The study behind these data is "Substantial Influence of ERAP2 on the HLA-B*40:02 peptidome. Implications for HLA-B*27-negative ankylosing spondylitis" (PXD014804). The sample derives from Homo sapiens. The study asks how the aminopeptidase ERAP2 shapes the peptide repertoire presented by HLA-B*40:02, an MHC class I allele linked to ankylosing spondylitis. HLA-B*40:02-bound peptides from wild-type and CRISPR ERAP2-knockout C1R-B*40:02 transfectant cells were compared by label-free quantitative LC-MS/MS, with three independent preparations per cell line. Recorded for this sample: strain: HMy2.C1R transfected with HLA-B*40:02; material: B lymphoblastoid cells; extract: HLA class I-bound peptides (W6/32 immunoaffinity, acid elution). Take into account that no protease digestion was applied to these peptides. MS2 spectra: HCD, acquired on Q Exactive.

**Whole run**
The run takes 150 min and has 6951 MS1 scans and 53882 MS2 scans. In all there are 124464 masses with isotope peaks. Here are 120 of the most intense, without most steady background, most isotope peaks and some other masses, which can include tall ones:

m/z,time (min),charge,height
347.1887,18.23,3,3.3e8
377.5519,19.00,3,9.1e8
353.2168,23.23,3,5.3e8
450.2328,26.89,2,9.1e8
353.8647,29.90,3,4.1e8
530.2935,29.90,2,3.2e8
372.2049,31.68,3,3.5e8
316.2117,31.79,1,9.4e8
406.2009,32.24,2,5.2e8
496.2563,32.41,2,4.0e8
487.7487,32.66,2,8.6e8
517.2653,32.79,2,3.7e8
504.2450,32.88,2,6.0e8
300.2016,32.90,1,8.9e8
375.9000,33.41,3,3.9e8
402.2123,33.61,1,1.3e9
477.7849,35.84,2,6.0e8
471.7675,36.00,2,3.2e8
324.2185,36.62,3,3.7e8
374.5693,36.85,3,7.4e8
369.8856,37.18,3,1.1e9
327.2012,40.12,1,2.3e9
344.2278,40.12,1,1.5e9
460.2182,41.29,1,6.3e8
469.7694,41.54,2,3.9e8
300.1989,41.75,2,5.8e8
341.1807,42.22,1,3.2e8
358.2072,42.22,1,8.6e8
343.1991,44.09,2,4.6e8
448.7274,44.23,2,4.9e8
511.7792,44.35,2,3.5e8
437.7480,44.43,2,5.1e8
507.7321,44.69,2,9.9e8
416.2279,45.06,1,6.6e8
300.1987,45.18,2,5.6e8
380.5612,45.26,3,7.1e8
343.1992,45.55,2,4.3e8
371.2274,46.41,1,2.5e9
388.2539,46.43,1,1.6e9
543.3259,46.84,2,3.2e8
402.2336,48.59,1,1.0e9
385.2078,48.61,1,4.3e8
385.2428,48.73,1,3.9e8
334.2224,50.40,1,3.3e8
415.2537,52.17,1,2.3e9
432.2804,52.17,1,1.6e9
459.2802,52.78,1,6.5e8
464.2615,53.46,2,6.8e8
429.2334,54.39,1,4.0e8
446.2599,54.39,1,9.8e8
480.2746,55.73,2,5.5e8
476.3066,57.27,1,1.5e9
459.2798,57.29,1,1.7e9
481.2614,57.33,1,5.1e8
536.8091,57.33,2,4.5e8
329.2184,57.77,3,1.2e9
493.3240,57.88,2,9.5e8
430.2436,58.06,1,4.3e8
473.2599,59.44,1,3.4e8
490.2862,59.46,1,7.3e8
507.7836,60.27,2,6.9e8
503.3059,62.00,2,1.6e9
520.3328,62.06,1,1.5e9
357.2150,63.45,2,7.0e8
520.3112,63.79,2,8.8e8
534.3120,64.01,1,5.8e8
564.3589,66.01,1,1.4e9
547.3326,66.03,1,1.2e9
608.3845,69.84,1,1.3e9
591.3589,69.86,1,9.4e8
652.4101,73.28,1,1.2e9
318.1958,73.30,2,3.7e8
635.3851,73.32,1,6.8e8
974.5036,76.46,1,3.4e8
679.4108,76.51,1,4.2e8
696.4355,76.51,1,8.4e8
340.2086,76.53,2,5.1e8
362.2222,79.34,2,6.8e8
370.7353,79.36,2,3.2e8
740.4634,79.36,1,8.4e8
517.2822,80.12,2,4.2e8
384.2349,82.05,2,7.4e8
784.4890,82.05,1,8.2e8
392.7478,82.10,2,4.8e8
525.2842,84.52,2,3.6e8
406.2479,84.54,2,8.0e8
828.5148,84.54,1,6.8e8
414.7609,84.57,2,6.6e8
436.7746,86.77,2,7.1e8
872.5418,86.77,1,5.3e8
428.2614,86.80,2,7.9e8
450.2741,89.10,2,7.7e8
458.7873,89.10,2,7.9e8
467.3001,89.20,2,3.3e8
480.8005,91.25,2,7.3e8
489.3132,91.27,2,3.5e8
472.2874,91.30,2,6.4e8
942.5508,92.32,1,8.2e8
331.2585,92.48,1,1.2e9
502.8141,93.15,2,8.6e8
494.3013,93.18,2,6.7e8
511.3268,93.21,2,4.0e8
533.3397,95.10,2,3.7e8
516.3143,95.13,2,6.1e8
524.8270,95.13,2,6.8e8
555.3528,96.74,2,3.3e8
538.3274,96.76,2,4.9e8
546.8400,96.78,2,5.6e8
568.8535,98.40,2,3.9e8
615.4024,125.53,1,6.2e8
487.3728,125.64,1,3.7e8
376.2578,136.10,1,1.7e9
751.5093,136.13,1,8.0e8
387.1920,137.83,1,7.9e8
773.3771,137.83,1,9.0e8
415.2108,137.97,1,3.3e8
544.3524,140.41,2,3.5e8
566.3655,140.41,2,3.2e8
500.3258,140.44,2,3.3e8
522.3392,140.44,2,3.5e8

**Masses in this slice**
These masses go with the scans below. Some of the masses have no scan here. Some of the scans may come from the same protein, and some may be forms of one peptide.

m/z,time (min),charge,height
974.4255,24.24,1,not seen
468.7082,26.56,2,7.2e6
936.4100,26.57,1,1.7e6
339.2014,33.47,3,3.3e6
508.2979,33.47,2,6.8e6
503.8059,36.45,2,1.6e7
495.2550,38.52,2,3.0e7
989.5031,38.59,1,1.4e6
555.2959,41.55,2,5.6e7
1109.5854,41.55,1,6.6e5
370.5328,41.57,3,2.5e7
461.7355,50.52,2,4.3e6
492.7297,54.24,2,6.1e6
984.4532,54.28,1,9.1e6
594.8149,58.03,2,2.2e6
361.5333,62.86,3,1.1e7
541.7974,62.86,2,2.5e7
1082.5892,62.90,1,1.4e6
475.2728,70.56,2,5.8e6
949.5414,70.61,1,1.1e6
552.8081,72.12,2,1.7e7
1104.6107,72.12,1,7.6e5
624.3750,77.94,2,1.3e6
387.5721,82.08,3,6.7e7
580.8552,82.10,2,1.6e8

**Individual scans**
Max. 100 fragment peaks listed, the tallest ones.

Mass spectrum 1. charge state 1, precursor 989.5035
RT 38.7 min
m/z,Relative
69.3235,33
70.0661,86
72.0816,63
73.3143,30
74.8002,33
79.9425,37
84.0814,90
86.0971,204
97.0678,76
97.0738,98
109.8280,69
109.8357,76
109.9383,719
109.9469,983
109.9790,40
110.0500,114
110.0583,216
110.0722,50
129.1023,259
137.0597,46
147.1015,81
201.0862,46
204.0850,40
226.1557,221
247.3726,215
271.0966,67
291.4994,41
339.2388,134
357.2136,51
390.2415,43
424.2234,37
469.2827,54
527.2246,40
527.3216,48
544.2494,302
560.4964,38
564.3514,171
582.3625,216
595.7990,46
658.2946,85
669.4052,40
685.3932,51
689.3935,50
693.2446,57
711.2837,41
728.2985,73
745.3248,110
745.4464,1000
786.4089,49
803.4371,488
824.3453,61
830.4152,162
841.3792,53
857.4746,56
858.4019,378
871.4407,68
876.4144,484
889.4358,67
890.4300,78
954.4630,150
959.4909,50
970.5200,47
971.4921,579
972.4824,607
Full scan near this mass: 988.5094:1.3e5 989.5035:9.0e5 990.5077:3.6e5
Peptide: GENSRNSIL - very high, 99%
From: Lysine-specific demethylase 3B (KDM3B, Q7LBC6)
Peak annotations: L/I immonium (86.10) | b5-NH3 (527.22) | b5 (544.25) | b6 (658.29) | y6 (689.39) | b7-NH3 (728.30) | b7 (745.32) | y7-NH3 (786.41) | y7 (803.44) | a8 (830.42) | b8-NH3 (841.38) | b8 (858.40) | p-H2O (971.49) | p-NH3 (972.48)

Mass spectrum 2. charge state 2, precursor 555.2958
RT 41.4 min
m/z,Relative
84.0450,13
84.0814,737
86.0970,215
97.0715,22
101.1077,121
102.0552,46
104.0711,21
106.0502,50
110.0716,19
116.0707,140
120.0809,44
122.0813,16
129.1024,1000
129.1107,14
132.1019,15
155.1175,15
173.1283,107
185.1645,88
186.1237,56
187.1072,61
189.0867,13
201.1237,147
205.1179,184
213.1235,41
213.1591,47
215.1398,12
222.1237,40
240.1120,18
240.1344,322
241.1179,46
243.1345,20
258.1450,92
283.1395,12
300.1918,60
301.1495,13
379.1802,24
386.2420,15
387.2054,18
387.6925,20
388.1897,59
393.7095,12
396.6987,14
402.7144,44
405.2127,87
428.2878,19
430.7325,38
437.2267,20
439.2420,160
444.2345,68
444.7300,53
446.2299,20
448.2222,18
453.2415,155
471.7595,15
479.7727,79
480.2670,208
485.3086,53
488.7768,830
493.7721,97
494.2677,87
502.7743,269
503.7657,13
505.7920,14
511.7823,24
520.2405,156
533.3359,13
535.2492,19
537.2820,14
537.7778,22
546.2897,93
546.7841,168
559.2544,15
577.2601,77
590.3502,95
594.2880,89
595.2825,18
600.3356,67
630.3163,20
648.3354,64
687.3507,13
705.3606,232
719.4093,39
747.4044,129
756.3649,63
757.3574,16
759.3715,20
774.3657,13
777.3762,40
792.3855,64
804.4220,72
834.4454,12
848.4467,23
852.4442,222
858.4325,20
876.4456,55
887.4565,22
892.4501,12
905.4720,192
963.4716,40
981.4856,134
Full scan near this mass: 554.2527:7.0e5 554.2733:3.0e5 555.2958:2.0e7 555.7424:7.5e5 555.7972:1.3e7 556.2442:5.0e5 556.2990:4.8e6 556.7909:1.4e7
Peptide: KEFDGKSLVS - very high, 99%
From: Heat shock protein HSP 90-beta (HSP90AB1, P08238) (or a close relative)
Peak annotations: E-H2O immonium (84.05) | K-NH3 immonium (84.08) | L/I immonium (86.10) | a1 (101.11) | E immonium (102.06) | y1 (106.05) | F immonium (120.08) | internal SL-CO (173.13) | internal LV-CO (185.16) | internal GK (186.12) | y2-H2O (187.11) | internal SL (201.12) | y2 (205.12) | internal LV (213.16) | b2-H2O (240.13) | b2-NH3 (241.12) | b2 (258.15) | y3-H2O (300.19) | internal DGK (301.15) | internal GKSL (386.24) | b3-H2O (387.21) | b7-H2O^2+ (387.69) | b3-NH3 (388.19) | b7^2+ (396.70) | b3 (405.21) | internal KSLV (428.29) | b8-H2O^2+ (444.23) | b8-NH3^2+ (444.73) | internal FDGK (448.22) | b8^2+ (453.24) | b9-H2O^2+ (493.77) | b9-NH3^2+ (494.27) | b9^2+ (502.77) | b4 (520.24) | y5 (533.34) | p-H2O^2+ (546.29) | p-NH3^2+ (546.78) | b5-H2O (559.25) | b5 (577.26) | y6 (590.35) | b6-H2O (687.35) | b6 (705.36) | b7 (792.39) | y8-H2O (834.45) | y8 (852.44) | b8-H2O (887.46) | b8 (905.47) | y9-H2O (963.47) | y9 (981.49)

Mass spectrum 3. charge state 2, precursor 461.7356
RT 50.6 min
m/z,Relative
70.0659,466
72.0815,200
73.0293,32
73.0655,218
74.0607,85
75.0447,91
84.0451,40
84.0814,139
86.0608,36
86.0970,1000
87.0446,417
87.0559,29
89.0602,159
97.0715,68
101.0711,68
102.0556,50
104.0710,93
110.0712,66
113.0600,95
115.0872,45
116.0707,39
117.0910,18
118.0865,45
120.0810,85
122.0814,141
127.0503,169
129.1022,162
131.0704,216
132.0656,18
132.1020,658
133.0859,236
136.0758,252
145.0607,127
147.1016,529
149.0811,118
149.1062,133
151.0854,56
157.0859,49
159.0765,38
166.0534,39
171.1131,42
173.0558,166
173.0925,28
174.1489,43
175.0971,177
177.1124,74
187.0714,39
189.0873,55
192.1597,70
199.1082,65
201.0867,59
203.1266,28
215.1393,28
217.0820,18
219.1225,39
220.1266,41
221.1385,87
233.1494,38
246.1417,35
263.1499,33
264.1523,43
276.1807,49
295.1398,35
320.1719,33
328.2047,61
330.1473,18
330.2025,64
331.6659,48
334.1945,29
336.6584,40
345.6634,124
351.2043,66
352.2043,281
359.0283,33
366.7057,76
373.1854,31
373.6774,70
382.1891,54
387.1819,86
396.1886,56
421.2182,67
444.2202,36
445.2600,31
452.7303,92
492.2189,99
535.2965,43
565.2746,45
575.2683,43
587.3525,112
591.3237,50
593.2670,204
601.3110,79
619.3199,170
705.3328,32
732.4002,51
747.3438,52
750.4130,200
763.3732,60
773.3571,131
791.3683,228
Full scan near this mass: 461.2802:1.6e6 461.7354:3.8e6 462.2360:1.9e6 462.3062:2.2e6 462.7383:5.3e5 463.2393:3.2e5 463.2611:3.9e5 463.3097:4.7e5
Peptide: GDYRTPTL - very high, 99%
From: Protein bicaudal D homolog 1 (BICD1, Q96G01)
Peak annotations: P immonium (70.07) | T immonium (74.06) | L/I immonium (86.10) | y1 (132.10) | Y immonium (136.08) | a2 (145.06) | internal TP-CO (171.11) | b2 (173.06) | internal TP (199.11) | y2-H2O (215.14) | y2 (233.15) | internal YR (320.17) | y3 (330.20) | b6-H2O^2+ (336.66) | b6^2+ (345.66) | y6-H2O^2+ (366.71) | b7-H2O^2+ (387.18) | b7^2+ (396.19) | internal YRT (421.22) | p-H2O^2+ (452.73) | b4 (492.22) | a5 (565.27) | y5 (587.35) | b5 (593.27) | y6-H2O (732.40) | y6 (750.41) | a7 (763.37) | b7-H2O (773.36) | b7 (791.37)

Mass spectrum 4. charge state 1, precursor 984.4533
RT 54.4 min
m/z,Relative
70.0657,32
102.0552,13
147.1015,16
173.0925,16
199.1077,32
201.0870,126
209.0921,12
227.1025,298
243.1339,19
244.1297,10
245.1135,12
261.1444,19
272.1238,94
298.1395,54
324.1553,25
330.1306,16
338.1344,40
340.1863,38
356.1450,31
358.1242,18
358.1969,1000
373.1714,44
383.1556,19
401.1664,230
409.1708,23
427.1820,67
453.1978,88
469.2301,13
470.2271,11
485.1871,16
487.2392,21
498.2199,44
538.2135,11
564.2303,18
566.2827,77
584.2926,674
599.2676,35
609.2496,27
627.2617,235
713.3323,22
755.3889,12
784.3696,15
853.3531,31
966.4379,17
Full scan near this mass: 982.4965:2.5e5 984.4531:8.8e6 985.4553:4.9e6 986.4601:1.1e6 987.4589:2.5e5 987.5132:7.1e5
Peptide: AEAEPEPEL - very high, 99%
From: Endoplasmic reticulum protein SC65 (P3H4, Q92791) (or a close relative)
Peak annotations: P immonium (70.07) | E immonium (102.06) | a2 (173.09) | internal EP-CO (199.11) | b2 (201.09) | internal EP-H2O (209.09) | internal EP (227.10) | y2-H2O (243.13) | a3 (244.13) | y2 (261.14) | b3 (272.12) | internal AEP (298.14) | internal PEP (324.16) | internal EAE (330.13) | internal EPE-H2O (338.13) | y3-H2O (340.19) | internal EPE (356.15) | y3 (358.20) | a4 (373.17) | b4-H2O (383.16) | b4 (401.17) | internal EAEP (427.18) | internal EPEP (453.20) | y4-H2O (469.23) | a5 (470.23) | y4 (487.24) | b5 (498.22) | y5-H2O (566.28) | y5 (584.29) | a6 (599.27) | b6-H2O (609.25) | b6 (627.26) | y6 (713.33) | y7 (784.37) | b8 (853.35) | p-H2O (966.44)

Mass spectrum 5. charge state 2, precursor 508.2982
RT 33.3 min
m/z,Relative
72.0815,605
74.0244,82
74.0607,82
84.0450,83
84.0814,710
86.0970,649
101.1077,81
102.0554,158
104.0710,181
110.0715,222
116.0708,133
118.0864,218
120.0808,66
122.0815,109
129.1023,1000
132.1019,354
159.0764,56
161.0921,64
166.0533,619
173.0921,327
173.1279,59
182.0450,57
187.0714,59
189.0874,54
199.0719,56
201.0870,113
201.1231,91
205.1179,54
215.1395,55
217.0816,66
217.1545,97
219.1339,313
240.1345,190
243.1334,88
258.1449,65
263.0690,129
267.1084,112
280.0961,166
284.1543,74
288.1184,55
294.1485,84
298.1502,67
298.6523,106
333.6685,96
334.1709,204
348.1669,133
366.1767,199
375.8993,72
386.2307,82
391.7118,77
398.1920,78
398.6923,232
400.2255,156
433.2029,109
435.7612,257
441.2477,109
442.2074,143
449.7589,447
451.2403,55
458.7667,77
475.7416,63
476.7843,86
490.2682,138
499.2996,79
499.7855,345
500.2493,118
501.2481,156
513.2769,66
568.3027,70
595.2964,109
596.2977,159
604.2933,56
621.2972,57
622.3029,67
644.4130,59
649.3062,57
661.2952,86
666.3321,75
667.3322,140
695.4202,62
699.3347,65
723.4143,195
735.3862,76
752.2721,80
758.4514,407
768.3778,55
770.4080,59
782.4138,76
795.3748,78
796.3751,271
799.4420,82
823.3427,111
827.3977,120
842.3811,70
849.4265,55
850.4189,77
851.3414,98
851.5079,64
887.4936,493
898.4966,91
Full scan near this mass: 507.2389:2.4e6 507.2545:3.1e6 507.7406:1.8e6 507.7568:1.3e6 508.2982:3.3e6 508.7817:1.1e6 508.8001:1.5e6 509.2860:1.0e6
Peptide: KENGRTLVV - high, 90%
From: Lysine-specific demethylase 3B (KDM3B, Q7LBC6)
Peak annotations: V immonium (72.08) | T immonium (74.06) | E-H2O immonium (84.05) | K-NH3 immonium (84.08) | L/I immonium (86.10) | a1 (101.11) | E immonium (102.06) | y1 (118.09) | y2 (217.15) | b2-H2O (240.13) | b2 (258.14) | b5-H2O^2+ (284.15) | b7-NH3^2+ (391.71) | b7^2+ (400.23) | b8-NH3^2+ (441.25) | b8^2+ (449.76) | p-NH3^2+ (499.79) | y6 (644.41) | y7 (758.45) | b7-NH3 (782.41) | b7 (799.44) | y8 (887.49)

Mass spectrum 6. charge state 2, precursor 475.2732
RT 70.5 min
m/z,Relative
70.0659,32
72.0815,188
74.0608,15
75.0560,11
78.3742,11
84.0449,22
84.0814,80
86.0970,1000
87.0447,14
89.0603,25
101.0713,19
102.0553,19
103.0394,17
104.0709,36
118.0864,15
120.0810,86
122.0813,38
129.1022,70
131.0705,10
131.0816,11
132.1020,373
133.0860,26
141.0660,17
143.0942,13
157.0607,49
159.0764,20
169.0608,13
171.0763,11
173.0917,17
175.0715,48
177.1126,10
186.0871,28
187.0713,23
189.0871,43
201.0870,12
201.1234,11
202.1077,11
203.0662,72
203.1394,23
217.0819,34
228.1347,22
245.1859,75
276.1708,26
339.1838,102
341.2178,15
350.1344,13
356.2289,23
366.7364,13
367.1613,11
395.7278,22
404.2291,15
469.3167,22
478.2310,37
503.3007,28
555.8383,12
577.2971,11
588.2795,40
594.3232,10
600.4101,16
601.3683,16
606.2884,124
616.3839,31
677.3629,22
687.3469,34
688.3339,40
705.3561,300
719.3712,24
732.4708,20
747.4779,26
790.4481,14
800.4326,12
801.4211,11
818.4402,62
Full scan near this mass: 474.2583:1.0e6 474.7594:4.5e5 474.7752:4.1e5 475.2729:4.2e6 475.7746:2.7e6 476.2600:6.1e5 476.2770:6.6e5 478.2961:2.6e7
Peptide: SDFKQVLL - very high, 98%
From: Cleavage and polyadenylation specificity factor subunit 2 (CPSF2, Q9P2I0)
Peak annotations: V immonium (72.08) | Q-NH3 immonium (84.04) | K-NH3 immonium (84.08) | L/I immonium (86.10) | Q immonium (101.07) | F immonium (120.08) | y1 (132.10) | a2 (175.07) | b2 (203.07) | internal QV (228.13) | y2 (245.19) | internal FK (276.17) | internal QVL (341.22) | b3 (350.13) | internal KQV (356.23) | internal FKQ (404.23) | internal KQVL (469.32) | b4 (478.23) | internal FKQV (503.30) | b5-H2O (588.28) | y5 (600.41) | b5 (606.29) | a6 (677.36) | b6-H2O (687.35) | b6-NH3 (688.33) | b6 (705.36) | y6 (747.48) | a7 (790.45) | b7-H2O (800.43) | b7-NH3 (801.42) | b7 (818.44)

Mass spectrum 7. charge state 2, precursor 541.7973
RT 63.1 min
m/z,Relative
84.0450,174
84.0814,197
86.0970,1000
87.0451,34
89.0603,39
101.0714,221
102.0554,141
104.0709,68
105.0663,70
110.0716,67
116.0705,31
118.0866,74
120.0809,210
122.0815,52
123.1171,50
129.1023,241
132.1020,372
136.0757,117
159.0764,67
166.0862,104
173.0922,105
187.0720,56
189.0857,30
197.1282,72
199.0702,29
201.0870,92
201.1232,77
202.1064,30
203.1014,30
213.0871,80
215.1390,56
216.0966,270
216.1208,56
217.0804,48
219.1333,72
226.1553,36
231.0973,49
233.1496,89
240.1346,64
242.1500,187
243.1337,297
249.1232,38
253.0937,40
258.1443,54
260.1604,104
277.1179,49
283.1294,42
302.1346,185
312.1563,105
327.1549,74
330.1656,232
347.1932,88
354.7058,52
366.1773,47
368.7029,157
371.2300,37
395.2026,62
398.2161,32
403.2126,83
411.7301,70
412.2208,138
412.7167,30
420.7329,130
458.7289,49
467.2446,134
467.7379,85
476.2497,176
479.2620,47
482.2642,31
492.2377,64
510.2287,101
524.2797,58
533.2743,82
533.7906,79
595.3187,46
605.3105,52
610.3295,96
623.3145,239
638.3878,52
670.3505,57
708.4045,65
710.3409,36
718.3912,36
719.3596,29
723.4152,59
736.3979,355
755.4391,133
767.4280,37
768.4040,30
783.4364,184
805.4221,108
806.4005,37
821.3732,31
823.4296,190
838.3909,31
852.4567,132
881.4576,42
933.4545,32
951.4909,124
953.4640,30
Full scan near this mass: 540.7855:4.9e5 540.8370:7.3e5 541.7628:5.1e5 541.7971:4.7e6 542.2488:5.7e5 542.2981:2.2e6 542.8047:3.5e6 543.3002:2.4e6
Peptide: KEHDILSQL - very high, 99%
From: Protein mono-ADP-ribosyltransferase PARP9 (PARP9, Q8IXQ6)
Peak annotations: E-H2O immonium (84.05) | K-NH3 immonium (84.08) | L/I immonium (86.10) | Q immonium (101.07) | E immonium (102.06) | H immonium (110.07) | y1 (132.10) | internal LS (201.12) | internal SQ (216.10) | b2-H2O (240.13) | y2-H2O (242.15) | y2-NH3 (243.13) | internal HD (253.09) | b2 (258.14) | y2 (260.16) | b5^2+ (312.16) | y3-NH3 (330.17) | y3 (347.19) | internal HDI (366.18) | b6^2+ (368.70) | b3 (395.20) | b7-H2O^2+ (403.21) | b7^2+ (412.22) | b8-H2O^2+ (467.24) | b8-NH3^2+ (467.74) | b8^2+ (476.25) | internal HDIL (479.26) | b4 (510.23) | a5 (595.32) | b5-H2O (605.31) | b5 (623.31) | a6 (708.40) | b6-H2O (718.39) | b6 (736.40) | b7-H2O (805.42) | b7-NH3 (806.40) | b7 (823.43) | b8 (951.49)

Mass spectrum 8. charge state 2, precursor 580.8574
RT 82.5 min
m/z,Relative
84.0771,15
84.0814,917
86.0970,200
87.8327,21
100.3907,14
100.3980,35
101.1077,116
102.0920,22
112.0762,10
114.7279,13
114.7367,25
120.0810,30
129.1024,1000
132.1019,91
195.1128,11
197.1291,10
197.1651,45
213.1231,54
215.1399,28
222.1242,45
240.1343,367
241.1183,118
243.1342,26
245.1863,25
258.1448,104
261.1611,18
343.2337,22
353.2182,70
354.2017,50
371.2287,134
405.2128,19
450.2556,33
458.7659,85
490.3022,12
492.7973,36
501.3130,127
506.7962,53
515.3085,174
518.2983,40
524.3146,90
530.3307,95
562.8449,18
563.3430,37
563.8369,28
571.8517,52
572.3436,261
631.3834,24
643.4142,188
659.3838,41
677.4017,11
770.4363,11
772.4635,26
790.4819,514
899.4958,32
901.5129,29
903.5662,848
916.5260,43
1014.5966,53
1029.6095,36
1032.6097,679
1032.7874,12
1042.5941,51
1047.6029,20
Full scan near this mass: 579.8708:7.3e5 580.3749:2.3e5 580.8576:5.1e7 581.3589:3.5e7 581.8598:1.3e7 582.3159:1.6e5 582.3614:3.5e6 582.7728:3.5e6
Peptide: KEIFLRELI - very high, 99%
From: Heat shock protein HSP 90-beta (HSP90AB1, P08238) (or a close relative)
Peak annotations: K-NH3 immonium (84.08) | L/I immonium (86.10) | a1 (101.11) | F immonium (120.08) | y1 (132.10) | internal EI-CO (215.14) | b2-H2O (240.13) | b2-NH3 (241.12) | internal EI (243.13) | y2 (245.19) | b2 (258.14) | internal IF (261.16) | a3 (343.23) | b3-H2O (353.22) | b3-NH3 (354.20) | b3 (371.23) | b7-NH3^2+ (450.26) | b7^2+ (458.77) | a4 (490.30) | b8-NH3^2+ (506.80) | b8^2+ (515.31) | b4 (518.30) | y4 (530.33) | p-H2O^2+ (571.85) | p-NH3^2+ (572.34) | b5 (631.38) | y5 (643.41) | y6 (790.48) | b7-NH3 (899.50) | y7 (903.57) | b7 (916.53) | y8-H2O (1014.60) | b8 (1029.61) | y8 (1032.61)

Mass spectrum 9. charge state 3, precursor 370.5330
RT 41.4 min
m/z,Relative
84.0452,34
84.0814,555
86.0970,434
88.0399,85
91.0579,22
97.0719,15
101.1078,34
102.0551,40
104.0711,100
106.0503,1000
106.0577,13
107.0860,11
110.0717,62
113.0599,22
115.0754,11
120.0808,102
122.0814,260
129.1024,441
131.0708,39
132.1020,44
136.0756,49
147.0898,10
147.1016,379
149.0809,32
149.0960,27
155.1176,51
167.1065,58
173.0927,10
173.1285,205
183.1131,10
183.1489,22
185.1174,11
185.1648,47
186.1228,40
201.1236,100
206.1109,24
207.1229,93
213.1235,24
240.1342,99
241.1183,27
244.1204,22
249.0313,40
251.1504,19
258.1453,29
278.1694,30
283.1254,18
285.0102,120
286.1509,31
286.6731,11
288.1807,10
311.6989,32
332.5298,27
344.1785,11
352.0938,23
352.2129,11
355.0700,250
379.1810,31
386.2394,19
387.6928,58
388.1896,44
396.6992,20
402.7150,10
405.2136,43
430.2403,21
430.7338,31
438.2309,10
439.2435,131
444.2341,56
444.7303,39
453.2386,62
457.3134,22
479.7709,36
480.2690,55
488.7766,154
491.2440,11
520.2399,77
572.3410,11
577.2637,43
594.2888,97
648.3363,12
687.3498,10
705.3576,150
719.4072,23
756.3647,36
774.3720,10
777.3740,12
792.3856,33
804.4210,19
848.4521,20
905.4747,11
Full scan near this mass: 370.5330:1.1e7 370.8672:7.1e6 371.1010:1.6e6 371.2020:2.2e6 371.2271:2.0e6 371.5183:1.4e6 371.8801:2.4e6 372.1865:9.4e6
The same neutral mass as scan 2, at another charge and at about the same time. Shared peaks include scan 2's b4, b5, b6, b7, b7^2+, b8, b8^2+ and y1.
Peptide: KEFDGKSLVS - very high, 99%
From: Heat shock protein HSP 90-beta (HSP90AB1, P08238) (or a close relative)
Peak annotations: E-H2O immonium (84.05) | K-NH3 immonium (84.08) | L/I immonium (86.10) | y1-H2O (88.04) | a1 (101.11) | E immonium (102.06) | y1 (106.05) | F immonium (120.08) | b2-H2O (240.13) | b2-NH3 (241.12) | b2 (258.15) | y6-H2O^2+ (286.67) | b6-H2O^2+ (344.18) | internal GKSL (386.24) | b7-H2O^2+ (387.69) | b3-NH3 (388.19) | b7^2+ (396.70) | b3 (405.21) | b8-H2O^2+ (444.23) | b8-NH3^2+ (444.73) | b8^2+ (453.24) | y9^2+ (491.24) | b4 (520.24) | y6-H2O (572.34) | b5 (577.26) | b6-H2O (687.35) | b6 (705.36) | b7-H2O (774.37) | b7 (792.39) | b8 (905.47)

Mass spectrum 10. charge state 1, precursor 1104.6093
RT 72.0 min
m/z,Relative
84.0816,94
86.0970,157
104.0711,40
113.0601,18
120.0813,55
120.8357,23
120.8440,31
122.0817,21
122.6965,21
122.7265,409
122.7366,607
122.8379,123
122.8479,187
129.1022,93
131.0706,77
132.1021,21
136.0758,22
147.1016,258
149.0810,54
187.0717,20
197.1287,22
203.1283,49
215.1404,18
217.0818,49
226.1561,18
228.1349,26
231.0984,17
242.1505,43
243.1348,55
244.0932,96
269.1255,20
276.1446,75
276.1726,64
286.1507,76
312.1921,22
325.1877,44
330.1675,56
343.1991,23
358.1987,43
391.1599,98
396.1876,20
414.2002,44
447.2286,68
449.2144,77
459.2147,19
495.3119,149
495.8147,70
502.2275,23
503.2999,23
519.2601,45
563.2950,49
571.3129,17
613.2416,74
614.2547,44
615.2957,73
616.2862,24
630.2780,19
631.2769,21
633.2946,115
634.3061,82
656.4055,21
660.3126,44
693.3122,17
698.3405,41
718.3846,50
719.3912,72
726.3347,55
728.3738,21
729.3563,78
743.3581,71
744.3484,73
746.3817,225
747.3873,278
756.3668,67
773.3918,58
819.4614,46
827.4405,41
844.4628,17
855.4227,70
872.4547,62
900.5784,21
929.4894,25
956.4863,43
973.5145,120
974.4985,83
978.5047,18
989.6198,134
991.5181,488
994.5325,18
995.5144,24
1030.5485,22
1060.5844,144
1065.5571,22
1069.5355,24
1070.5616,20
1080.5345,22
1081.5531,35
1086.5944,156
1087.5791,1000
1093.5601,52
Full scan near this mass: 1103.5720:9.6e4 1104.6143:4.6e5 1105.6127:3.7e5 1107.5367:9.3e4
Peptide: REYPNLVTI - very high, 99%
From: Sp110 nuclear body protein (SP110, Q9HB58)
Peak annotations: L/I immonium (86.10) | y1 (132.10) | Y immonium (136.08) | y2-H2O (215.14) | b2 (286.15) | internal PNL (325.19) | b3 (449.21) | y6 (656.41) | b5 (660.31) | b6-NH3 (756.37) | b6 (773.39) | y7 (819.46) | a7 (844.46) | b7-NH3 (855.42) | b7 (872.45) | b8-NH3 (956.49) | b8 (973.51) | p-H2O (1086.59) | p-NH3 (1087.58)

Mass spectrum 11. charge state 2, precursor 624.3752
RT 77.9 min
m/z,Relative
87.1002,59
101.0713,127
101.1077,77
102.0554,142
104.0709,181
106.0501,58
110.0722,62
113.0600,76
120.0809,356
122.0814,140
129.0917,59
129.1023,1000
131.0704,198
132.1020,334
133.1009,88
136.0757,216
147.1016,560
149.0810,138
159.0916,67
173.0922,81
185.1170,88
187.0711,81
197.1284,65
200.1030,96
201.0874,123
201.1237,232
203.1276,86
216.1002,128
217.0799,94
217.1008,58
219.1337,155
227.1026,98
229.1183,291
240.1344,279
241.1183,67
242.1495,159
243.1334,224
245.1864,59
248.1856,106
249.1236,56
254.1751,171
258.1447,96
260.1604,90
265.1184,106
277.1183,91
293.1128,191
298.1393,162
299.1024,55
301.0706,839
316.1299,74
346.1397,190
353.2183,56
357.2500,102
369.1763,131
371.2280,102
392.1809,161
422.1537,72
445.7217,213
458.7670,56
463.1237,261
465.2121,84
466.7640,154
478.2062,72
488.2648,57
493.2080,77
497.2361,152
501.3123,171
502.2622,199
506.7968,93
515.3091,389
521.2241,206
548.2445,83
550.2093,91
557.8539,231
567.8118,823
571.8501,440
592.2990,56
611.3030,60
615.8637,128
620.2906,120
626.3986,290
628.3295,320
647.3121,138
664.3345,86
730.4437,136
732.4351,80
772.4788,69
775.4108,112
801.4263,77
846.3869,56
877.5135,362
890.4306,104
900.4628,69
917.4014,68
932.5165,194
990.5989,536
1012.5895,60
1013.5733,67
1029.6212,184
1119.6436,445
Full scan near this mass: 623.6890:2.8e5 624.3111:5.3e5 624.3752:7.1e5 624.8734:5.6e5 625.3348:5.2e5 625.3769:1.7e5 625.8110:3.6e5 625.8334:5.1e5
Compared with scan 8, this peptide measures about 87.04 Da heavier. Shared peaks include that scan's b2, b3, b7^2+ and b8^2+. Shifted by that mass: scan 8's y1 to 219.13 (y2 here), y5 to 730.44 (y6 here), y6 to 877.51 (y7 here), y7 to 990.60 (y8 here), y8 to 1119.64 (y9 here).
Peptide: KEIFLRELIS - very high, 99%
From: Heat shock protein HSP 90-beta (HSP90AB1, P08238) (or a close relative)
Peak annotations: a1 (101.11) | E immonium (102.06) | y1 (106.05) | F immonium (120.08) | y2-H2O (201.12) | y2 (219.13) | b2-H2O (240.13) | b2-NH3 (241.12) | b2 (258.14) | b3-H2O (353.22) | b3 (371.23) | b7^2+ (458.77) | b8-NH3^2+ (506.80) | b8^2+ (515.31) | b9^2+ (571.85) | p-NH3^2+ (615.86) | y6 (730.44) | y7 (877.51) | y8 (990.60) | b8-NH3 (1012.59) | y9 (1119.64)

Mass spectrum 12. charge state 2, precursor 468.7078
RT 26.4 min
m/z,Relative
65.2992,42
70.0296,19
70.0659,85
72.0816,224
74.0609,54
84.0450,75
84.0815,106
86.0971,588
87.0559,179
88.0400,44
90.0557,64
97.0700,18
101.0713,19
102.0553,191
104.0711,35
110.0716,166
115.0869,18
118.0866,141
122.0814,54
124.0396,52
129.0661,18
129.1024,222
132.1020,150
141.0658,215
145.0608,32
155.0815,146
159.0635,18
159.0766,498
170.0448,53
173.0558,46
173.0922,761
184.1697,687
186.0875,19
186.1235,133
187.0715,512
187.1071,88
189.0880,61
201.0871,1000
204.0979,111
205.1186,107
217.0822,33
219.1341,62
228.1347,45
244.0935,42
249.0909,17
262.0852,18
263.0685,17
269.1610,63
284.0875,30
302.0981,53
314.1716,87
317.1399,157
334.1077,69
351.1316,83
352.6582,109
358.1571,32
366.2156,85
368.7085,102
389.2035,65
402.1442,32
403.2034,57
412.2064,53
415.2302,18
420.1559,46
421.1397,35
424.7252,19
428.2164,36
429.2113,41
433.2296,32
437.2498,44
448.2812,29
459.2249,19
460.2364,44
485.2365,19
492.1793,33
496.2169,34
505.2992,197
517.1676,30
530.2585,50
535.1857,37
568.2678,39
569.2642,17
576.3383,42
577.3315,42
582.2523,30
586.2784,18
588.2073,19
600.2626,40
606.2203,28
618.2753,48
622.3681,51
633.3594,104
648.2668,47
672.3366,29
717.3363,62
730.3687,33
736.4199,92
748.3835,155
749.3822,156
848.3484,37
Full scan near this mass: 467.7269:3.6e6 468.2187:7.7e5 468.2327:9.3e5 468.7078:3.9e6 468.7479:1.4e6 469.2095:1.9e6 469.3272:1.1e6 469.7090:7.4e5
Peptide: AEINGTM[Oxidation]NA - very high, 99%
From: Septin-6 (SEPTIN6, Q14141)
Peak annotations: T immonium (74.06) | E-H2O immonium (84.05) | L/I immonium (86.10) | N immonium (87.06) | y1 (90.06) | E immonium (102.06) | a2 (173.09) | y2-H2O (186.09) | y2-NH3 (187.07) | b2 (201.09) | y2 (204.10) | b3 (314.17) | y3-NH3 (334.11) | y3 (351.13) | internal NGTM[Oxidation] (420.16) | b4 (428.22) | b5 (485.24) | y5-NH3 (492.18) | b6-H2O (568.27) | b6-NH3 (569.26) | b6 (586.28) | y6-NH3 (606.22) | y7-CH4SO (672.34) | y8-NH3 (848.35)
Probable co-eluting peptide: GEDGAGKTSL [z=2] - y1 (132.10) | y2 (219.13) | b3 (302.10) | y5 (505.30) | y6 (576.34) | y7 (633.36) | y8 (748.38)

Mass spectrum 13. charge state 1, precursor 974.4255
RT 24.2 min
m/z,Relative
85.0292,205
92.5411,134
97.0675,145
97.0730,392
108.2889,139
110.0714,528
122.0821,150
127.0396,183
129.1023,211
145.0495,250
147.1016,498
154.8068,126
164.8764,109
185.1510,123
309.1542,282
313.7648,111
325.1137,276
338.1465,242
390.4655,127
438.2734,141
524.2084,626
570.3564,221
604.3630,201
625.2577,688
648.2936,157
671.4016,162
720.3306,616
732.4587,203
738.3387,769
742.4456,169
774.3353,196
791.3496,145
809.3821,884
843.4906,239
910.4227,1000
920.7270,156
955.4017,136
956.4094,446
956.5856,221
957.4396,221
Peptide: AEHGETLAM[Oxidation] - very high, 99%
From: N-alpha-acetyltransferase 16, NatA auxiliary subunit (NAA16, Q6N069) (or a close relative)
Peak annotations: H immonium (110.07) | b3 (338.15) | b5 (524.21) | b6 (625.26) | b7-H2O (720.33) | b7 (738.34) | y7 (774.34) | b8 (809.38) | p-CH4SO (910.42) | p-H2O (956.41)

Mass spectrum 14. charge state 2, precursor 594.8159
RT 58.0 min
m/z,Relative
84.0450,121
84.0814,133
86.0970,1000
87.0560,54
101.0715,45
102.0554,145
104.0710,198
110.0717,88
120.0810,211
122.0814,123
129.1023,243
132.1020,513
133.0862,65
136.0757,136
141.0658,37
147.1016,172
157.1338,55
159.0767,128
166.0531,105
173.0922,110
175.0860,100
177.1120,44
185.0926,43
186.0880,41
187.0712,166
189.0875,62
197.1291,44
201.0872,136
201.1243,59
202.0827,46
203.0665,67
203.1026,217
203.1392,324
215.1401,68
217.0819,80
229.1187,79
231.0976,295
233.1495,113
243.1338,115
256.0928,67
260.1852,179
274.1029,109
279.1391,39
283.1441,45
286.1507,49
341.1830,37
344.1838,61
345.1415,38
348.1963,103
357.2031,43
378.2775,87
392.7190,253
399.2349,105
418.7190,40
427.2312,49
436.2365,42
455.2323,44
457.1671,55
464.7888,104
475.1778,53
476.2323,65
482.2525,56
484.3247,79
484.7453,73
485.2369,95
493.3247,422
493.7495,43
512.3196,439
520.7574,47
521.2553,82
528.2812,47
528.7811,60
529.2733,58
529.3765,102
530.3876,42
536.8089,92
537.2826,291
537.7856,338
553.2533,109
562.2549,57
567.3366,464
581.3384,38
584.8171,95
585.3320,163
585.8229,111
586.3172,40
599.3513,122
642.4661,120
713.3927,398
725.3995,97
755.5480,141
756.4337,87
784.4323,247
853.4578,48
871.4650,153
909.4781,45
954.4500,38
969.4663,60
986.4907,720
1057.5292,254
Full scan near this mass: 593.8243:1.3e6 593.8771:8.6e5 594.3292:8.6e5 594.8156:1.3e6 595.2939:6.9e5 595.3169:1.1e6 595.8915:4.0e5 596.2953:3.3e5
Peptide: RELISNASDAL - very high, 99%
From: Heat shock protein HSP 90-beta (HSP90AB1, P08238) (or a close relative)
Peak annotations: E-H2O immonium (84.05) | L/I immonium (86.10) | N immonium (87.06) | E immonium (102.06) | y1 (132.10) | y2 (203.14) | internal ASD-H2O (256.09) | internal ASD (274.10) | b2 (286.15) | internal ASDA (345.14) | b6-H2O^2+ (348.20) | b6^2+ (357.20) | b7^2+ (392.72) | b3 (399.23) | b8-H2O^2+ (427.23) | b8^2+ (436.24) | y5 (476.23) | a4 (484.32) | b9-H2O^2+ (484.75) | b9-NH3^2+ (485.24) | b9^2+ (493.75) | b4 (512.32) | b10-NH3^2+ (520.76) | b10^2+ (529.27) | b5-H2O (581.34) | b5 (599.35) | b6 (713.39) | a7 (756.43) | b7 (784.43) | b8-H2O (853.46) | b8 (871.47) | b9-NH3 (969.47) | b9 (986.49) | b10 (1057.53)

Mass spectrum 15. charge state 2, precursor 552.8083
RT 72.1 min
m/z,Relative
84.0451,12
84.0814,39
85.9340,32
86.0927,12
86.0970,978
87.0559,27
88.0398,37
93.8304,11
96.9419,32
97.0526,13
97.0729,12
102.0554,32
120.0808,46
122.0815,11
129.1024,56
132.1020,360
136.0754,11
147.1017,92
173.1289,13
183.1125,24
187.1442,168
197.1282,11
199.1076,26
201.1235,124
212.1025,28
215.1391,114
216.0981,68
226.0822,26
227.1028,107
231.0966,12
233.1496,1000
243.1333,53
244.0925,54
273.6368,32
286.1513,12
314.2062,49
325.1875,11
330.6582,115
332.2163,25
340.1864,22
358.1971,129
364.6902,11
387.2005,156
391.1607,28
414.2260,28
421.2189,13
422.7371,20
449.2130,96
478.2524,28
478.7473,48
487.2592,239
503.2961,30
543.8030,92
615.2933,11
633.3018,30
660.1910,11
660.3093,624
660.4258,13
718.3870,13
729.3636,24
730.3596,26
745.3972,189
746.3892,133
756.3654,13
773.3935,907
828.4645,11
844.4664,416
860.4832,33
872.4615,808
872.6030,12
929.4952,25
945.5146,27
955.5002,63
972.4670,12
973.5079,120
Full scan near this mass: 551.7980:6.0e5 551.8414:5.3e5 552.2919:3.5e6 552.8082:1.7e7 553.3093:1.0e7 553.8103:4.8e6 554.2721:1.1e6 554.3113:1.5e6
The same neutral mass as scan 10, at another charge and at about the same time. The peaks in common include scan 10's b2, b3, b5, b6, b7, b8 and y1.
Peptide: REYPNLVTI - very high, 99%
From: Sp110 nuclear body protein (SP110, Q9HB58)
Peak annotations: E-H2O immonium (84.05) | L/I immonium (86.10) | N immonium (87.06) | E immonium (102.06) | y1 (132.10) | Y immonium (136.08) | internal VT-CO (173.13) | internal VT-H2O (183.11) | internal VT (201.12) | internal PN (212.10) | y2-H2O (215.14) | y2 (233.15) | b4^2+ (273.64) | b2 (286.15) | y3-H2O (314.21) | internal PNL (325.19) | b5^2+ (330.66) | y3 (332.22) | b6^2+ (387.20) | a3 (421.22) | b3 (449.21) | b8-H2O^2+ (478.25) | b8-NH3^2+ (478.75) | b8^2+ (487.26) | p-H2O^2+ (543.80) | b5 (660.31) | a6 (745.40) | b6-NH3 (756.37) | b6 (773.39) | a7 (844.47) | b7 (872.46) | a8 (945.51) | b8-H2O (955.50) | b8 (973.51)

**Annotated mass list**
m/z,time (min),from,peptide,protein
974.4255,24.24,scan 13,AEHGETLAM[Oxidation],NAA16 (or a close relative)
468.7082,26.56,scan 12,AEINGTM[Oxidation]NA,SEPTIN6
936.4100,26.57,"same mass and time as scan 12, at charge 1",AEINGTM[Oxidation]NA,SEPTIN6
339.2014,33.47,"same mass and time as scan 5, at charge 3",KENGRTLVV,KDM3B
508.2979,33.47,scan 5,KENGRTLVV,KDM3B
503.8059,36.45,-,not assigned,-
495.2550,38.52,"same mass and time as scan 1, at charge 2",GENSRNSIL,KDM3B
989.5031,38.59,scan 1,GENSRNSIL,KDM3B
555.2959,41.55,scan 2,KEFDGKSLVS,HSP90AB1 (or a close relative)
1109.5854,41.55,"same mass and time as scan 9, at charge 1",KEFDGKSLVS,HSP90AB1 (or a close relative)
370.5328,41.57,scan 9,KEFDGKSLVS,HSP90AB1 (or a close relative)
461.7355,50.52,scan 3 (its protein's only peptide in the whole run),GDYRTPTL,BICD1 (rests on one peptide)
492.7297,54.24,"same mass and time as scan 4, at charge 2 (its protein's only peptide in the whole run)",AEAEPEPEL,P3H4 (or a close relative) (rests on one peptide)
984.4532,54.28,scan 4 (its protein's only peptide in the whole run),AEAEPEPEL,P3H4 (or a close relative) (rests on one peptide)
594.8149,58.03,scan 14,RELISNASDAL,HSP90AB1 (or a close relative)
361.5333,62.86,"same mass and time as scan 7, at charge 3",KEHDILSQL,PARP9
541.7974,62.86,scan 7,KEHDILSQL,PARP9
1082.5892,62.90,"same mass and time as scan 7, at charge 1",KEHDILSQL,PARP9
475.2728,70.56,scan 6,SDFKQVLL,CPSF2
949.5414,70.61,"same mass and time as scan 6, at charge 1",SDFKQVLL,CPSF2
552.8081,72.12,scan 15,REYPNLVTI,SP110
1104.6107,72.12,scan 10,REYPNLVTI,SP110
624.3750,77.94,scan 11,KEIFLRELIS,HSP90AB1 (or a close relative)
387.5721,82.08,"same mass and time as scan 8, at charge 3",KEIFLRELI,HSP90AB1 (or a close relative)
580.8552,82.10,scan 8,KEIFLRELI,HSP90AB1 (or a close relative)

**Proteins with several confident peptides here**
- Scans 1 and 5: 2 peptides of Lysine-specific demethylase 3B (KDM3B, Q7LBC6). These scans cover residues 361-369 and 459-467 of its 1761 residues.
- Scans 2, 8, 9, 11 and 14: 4 peptides of Heat shock protein HSP 90-beta (HSP90AB1, P08238). These scans cover residues 36-51 and 526-535 of its 724 residues. Each could also come from a close relative.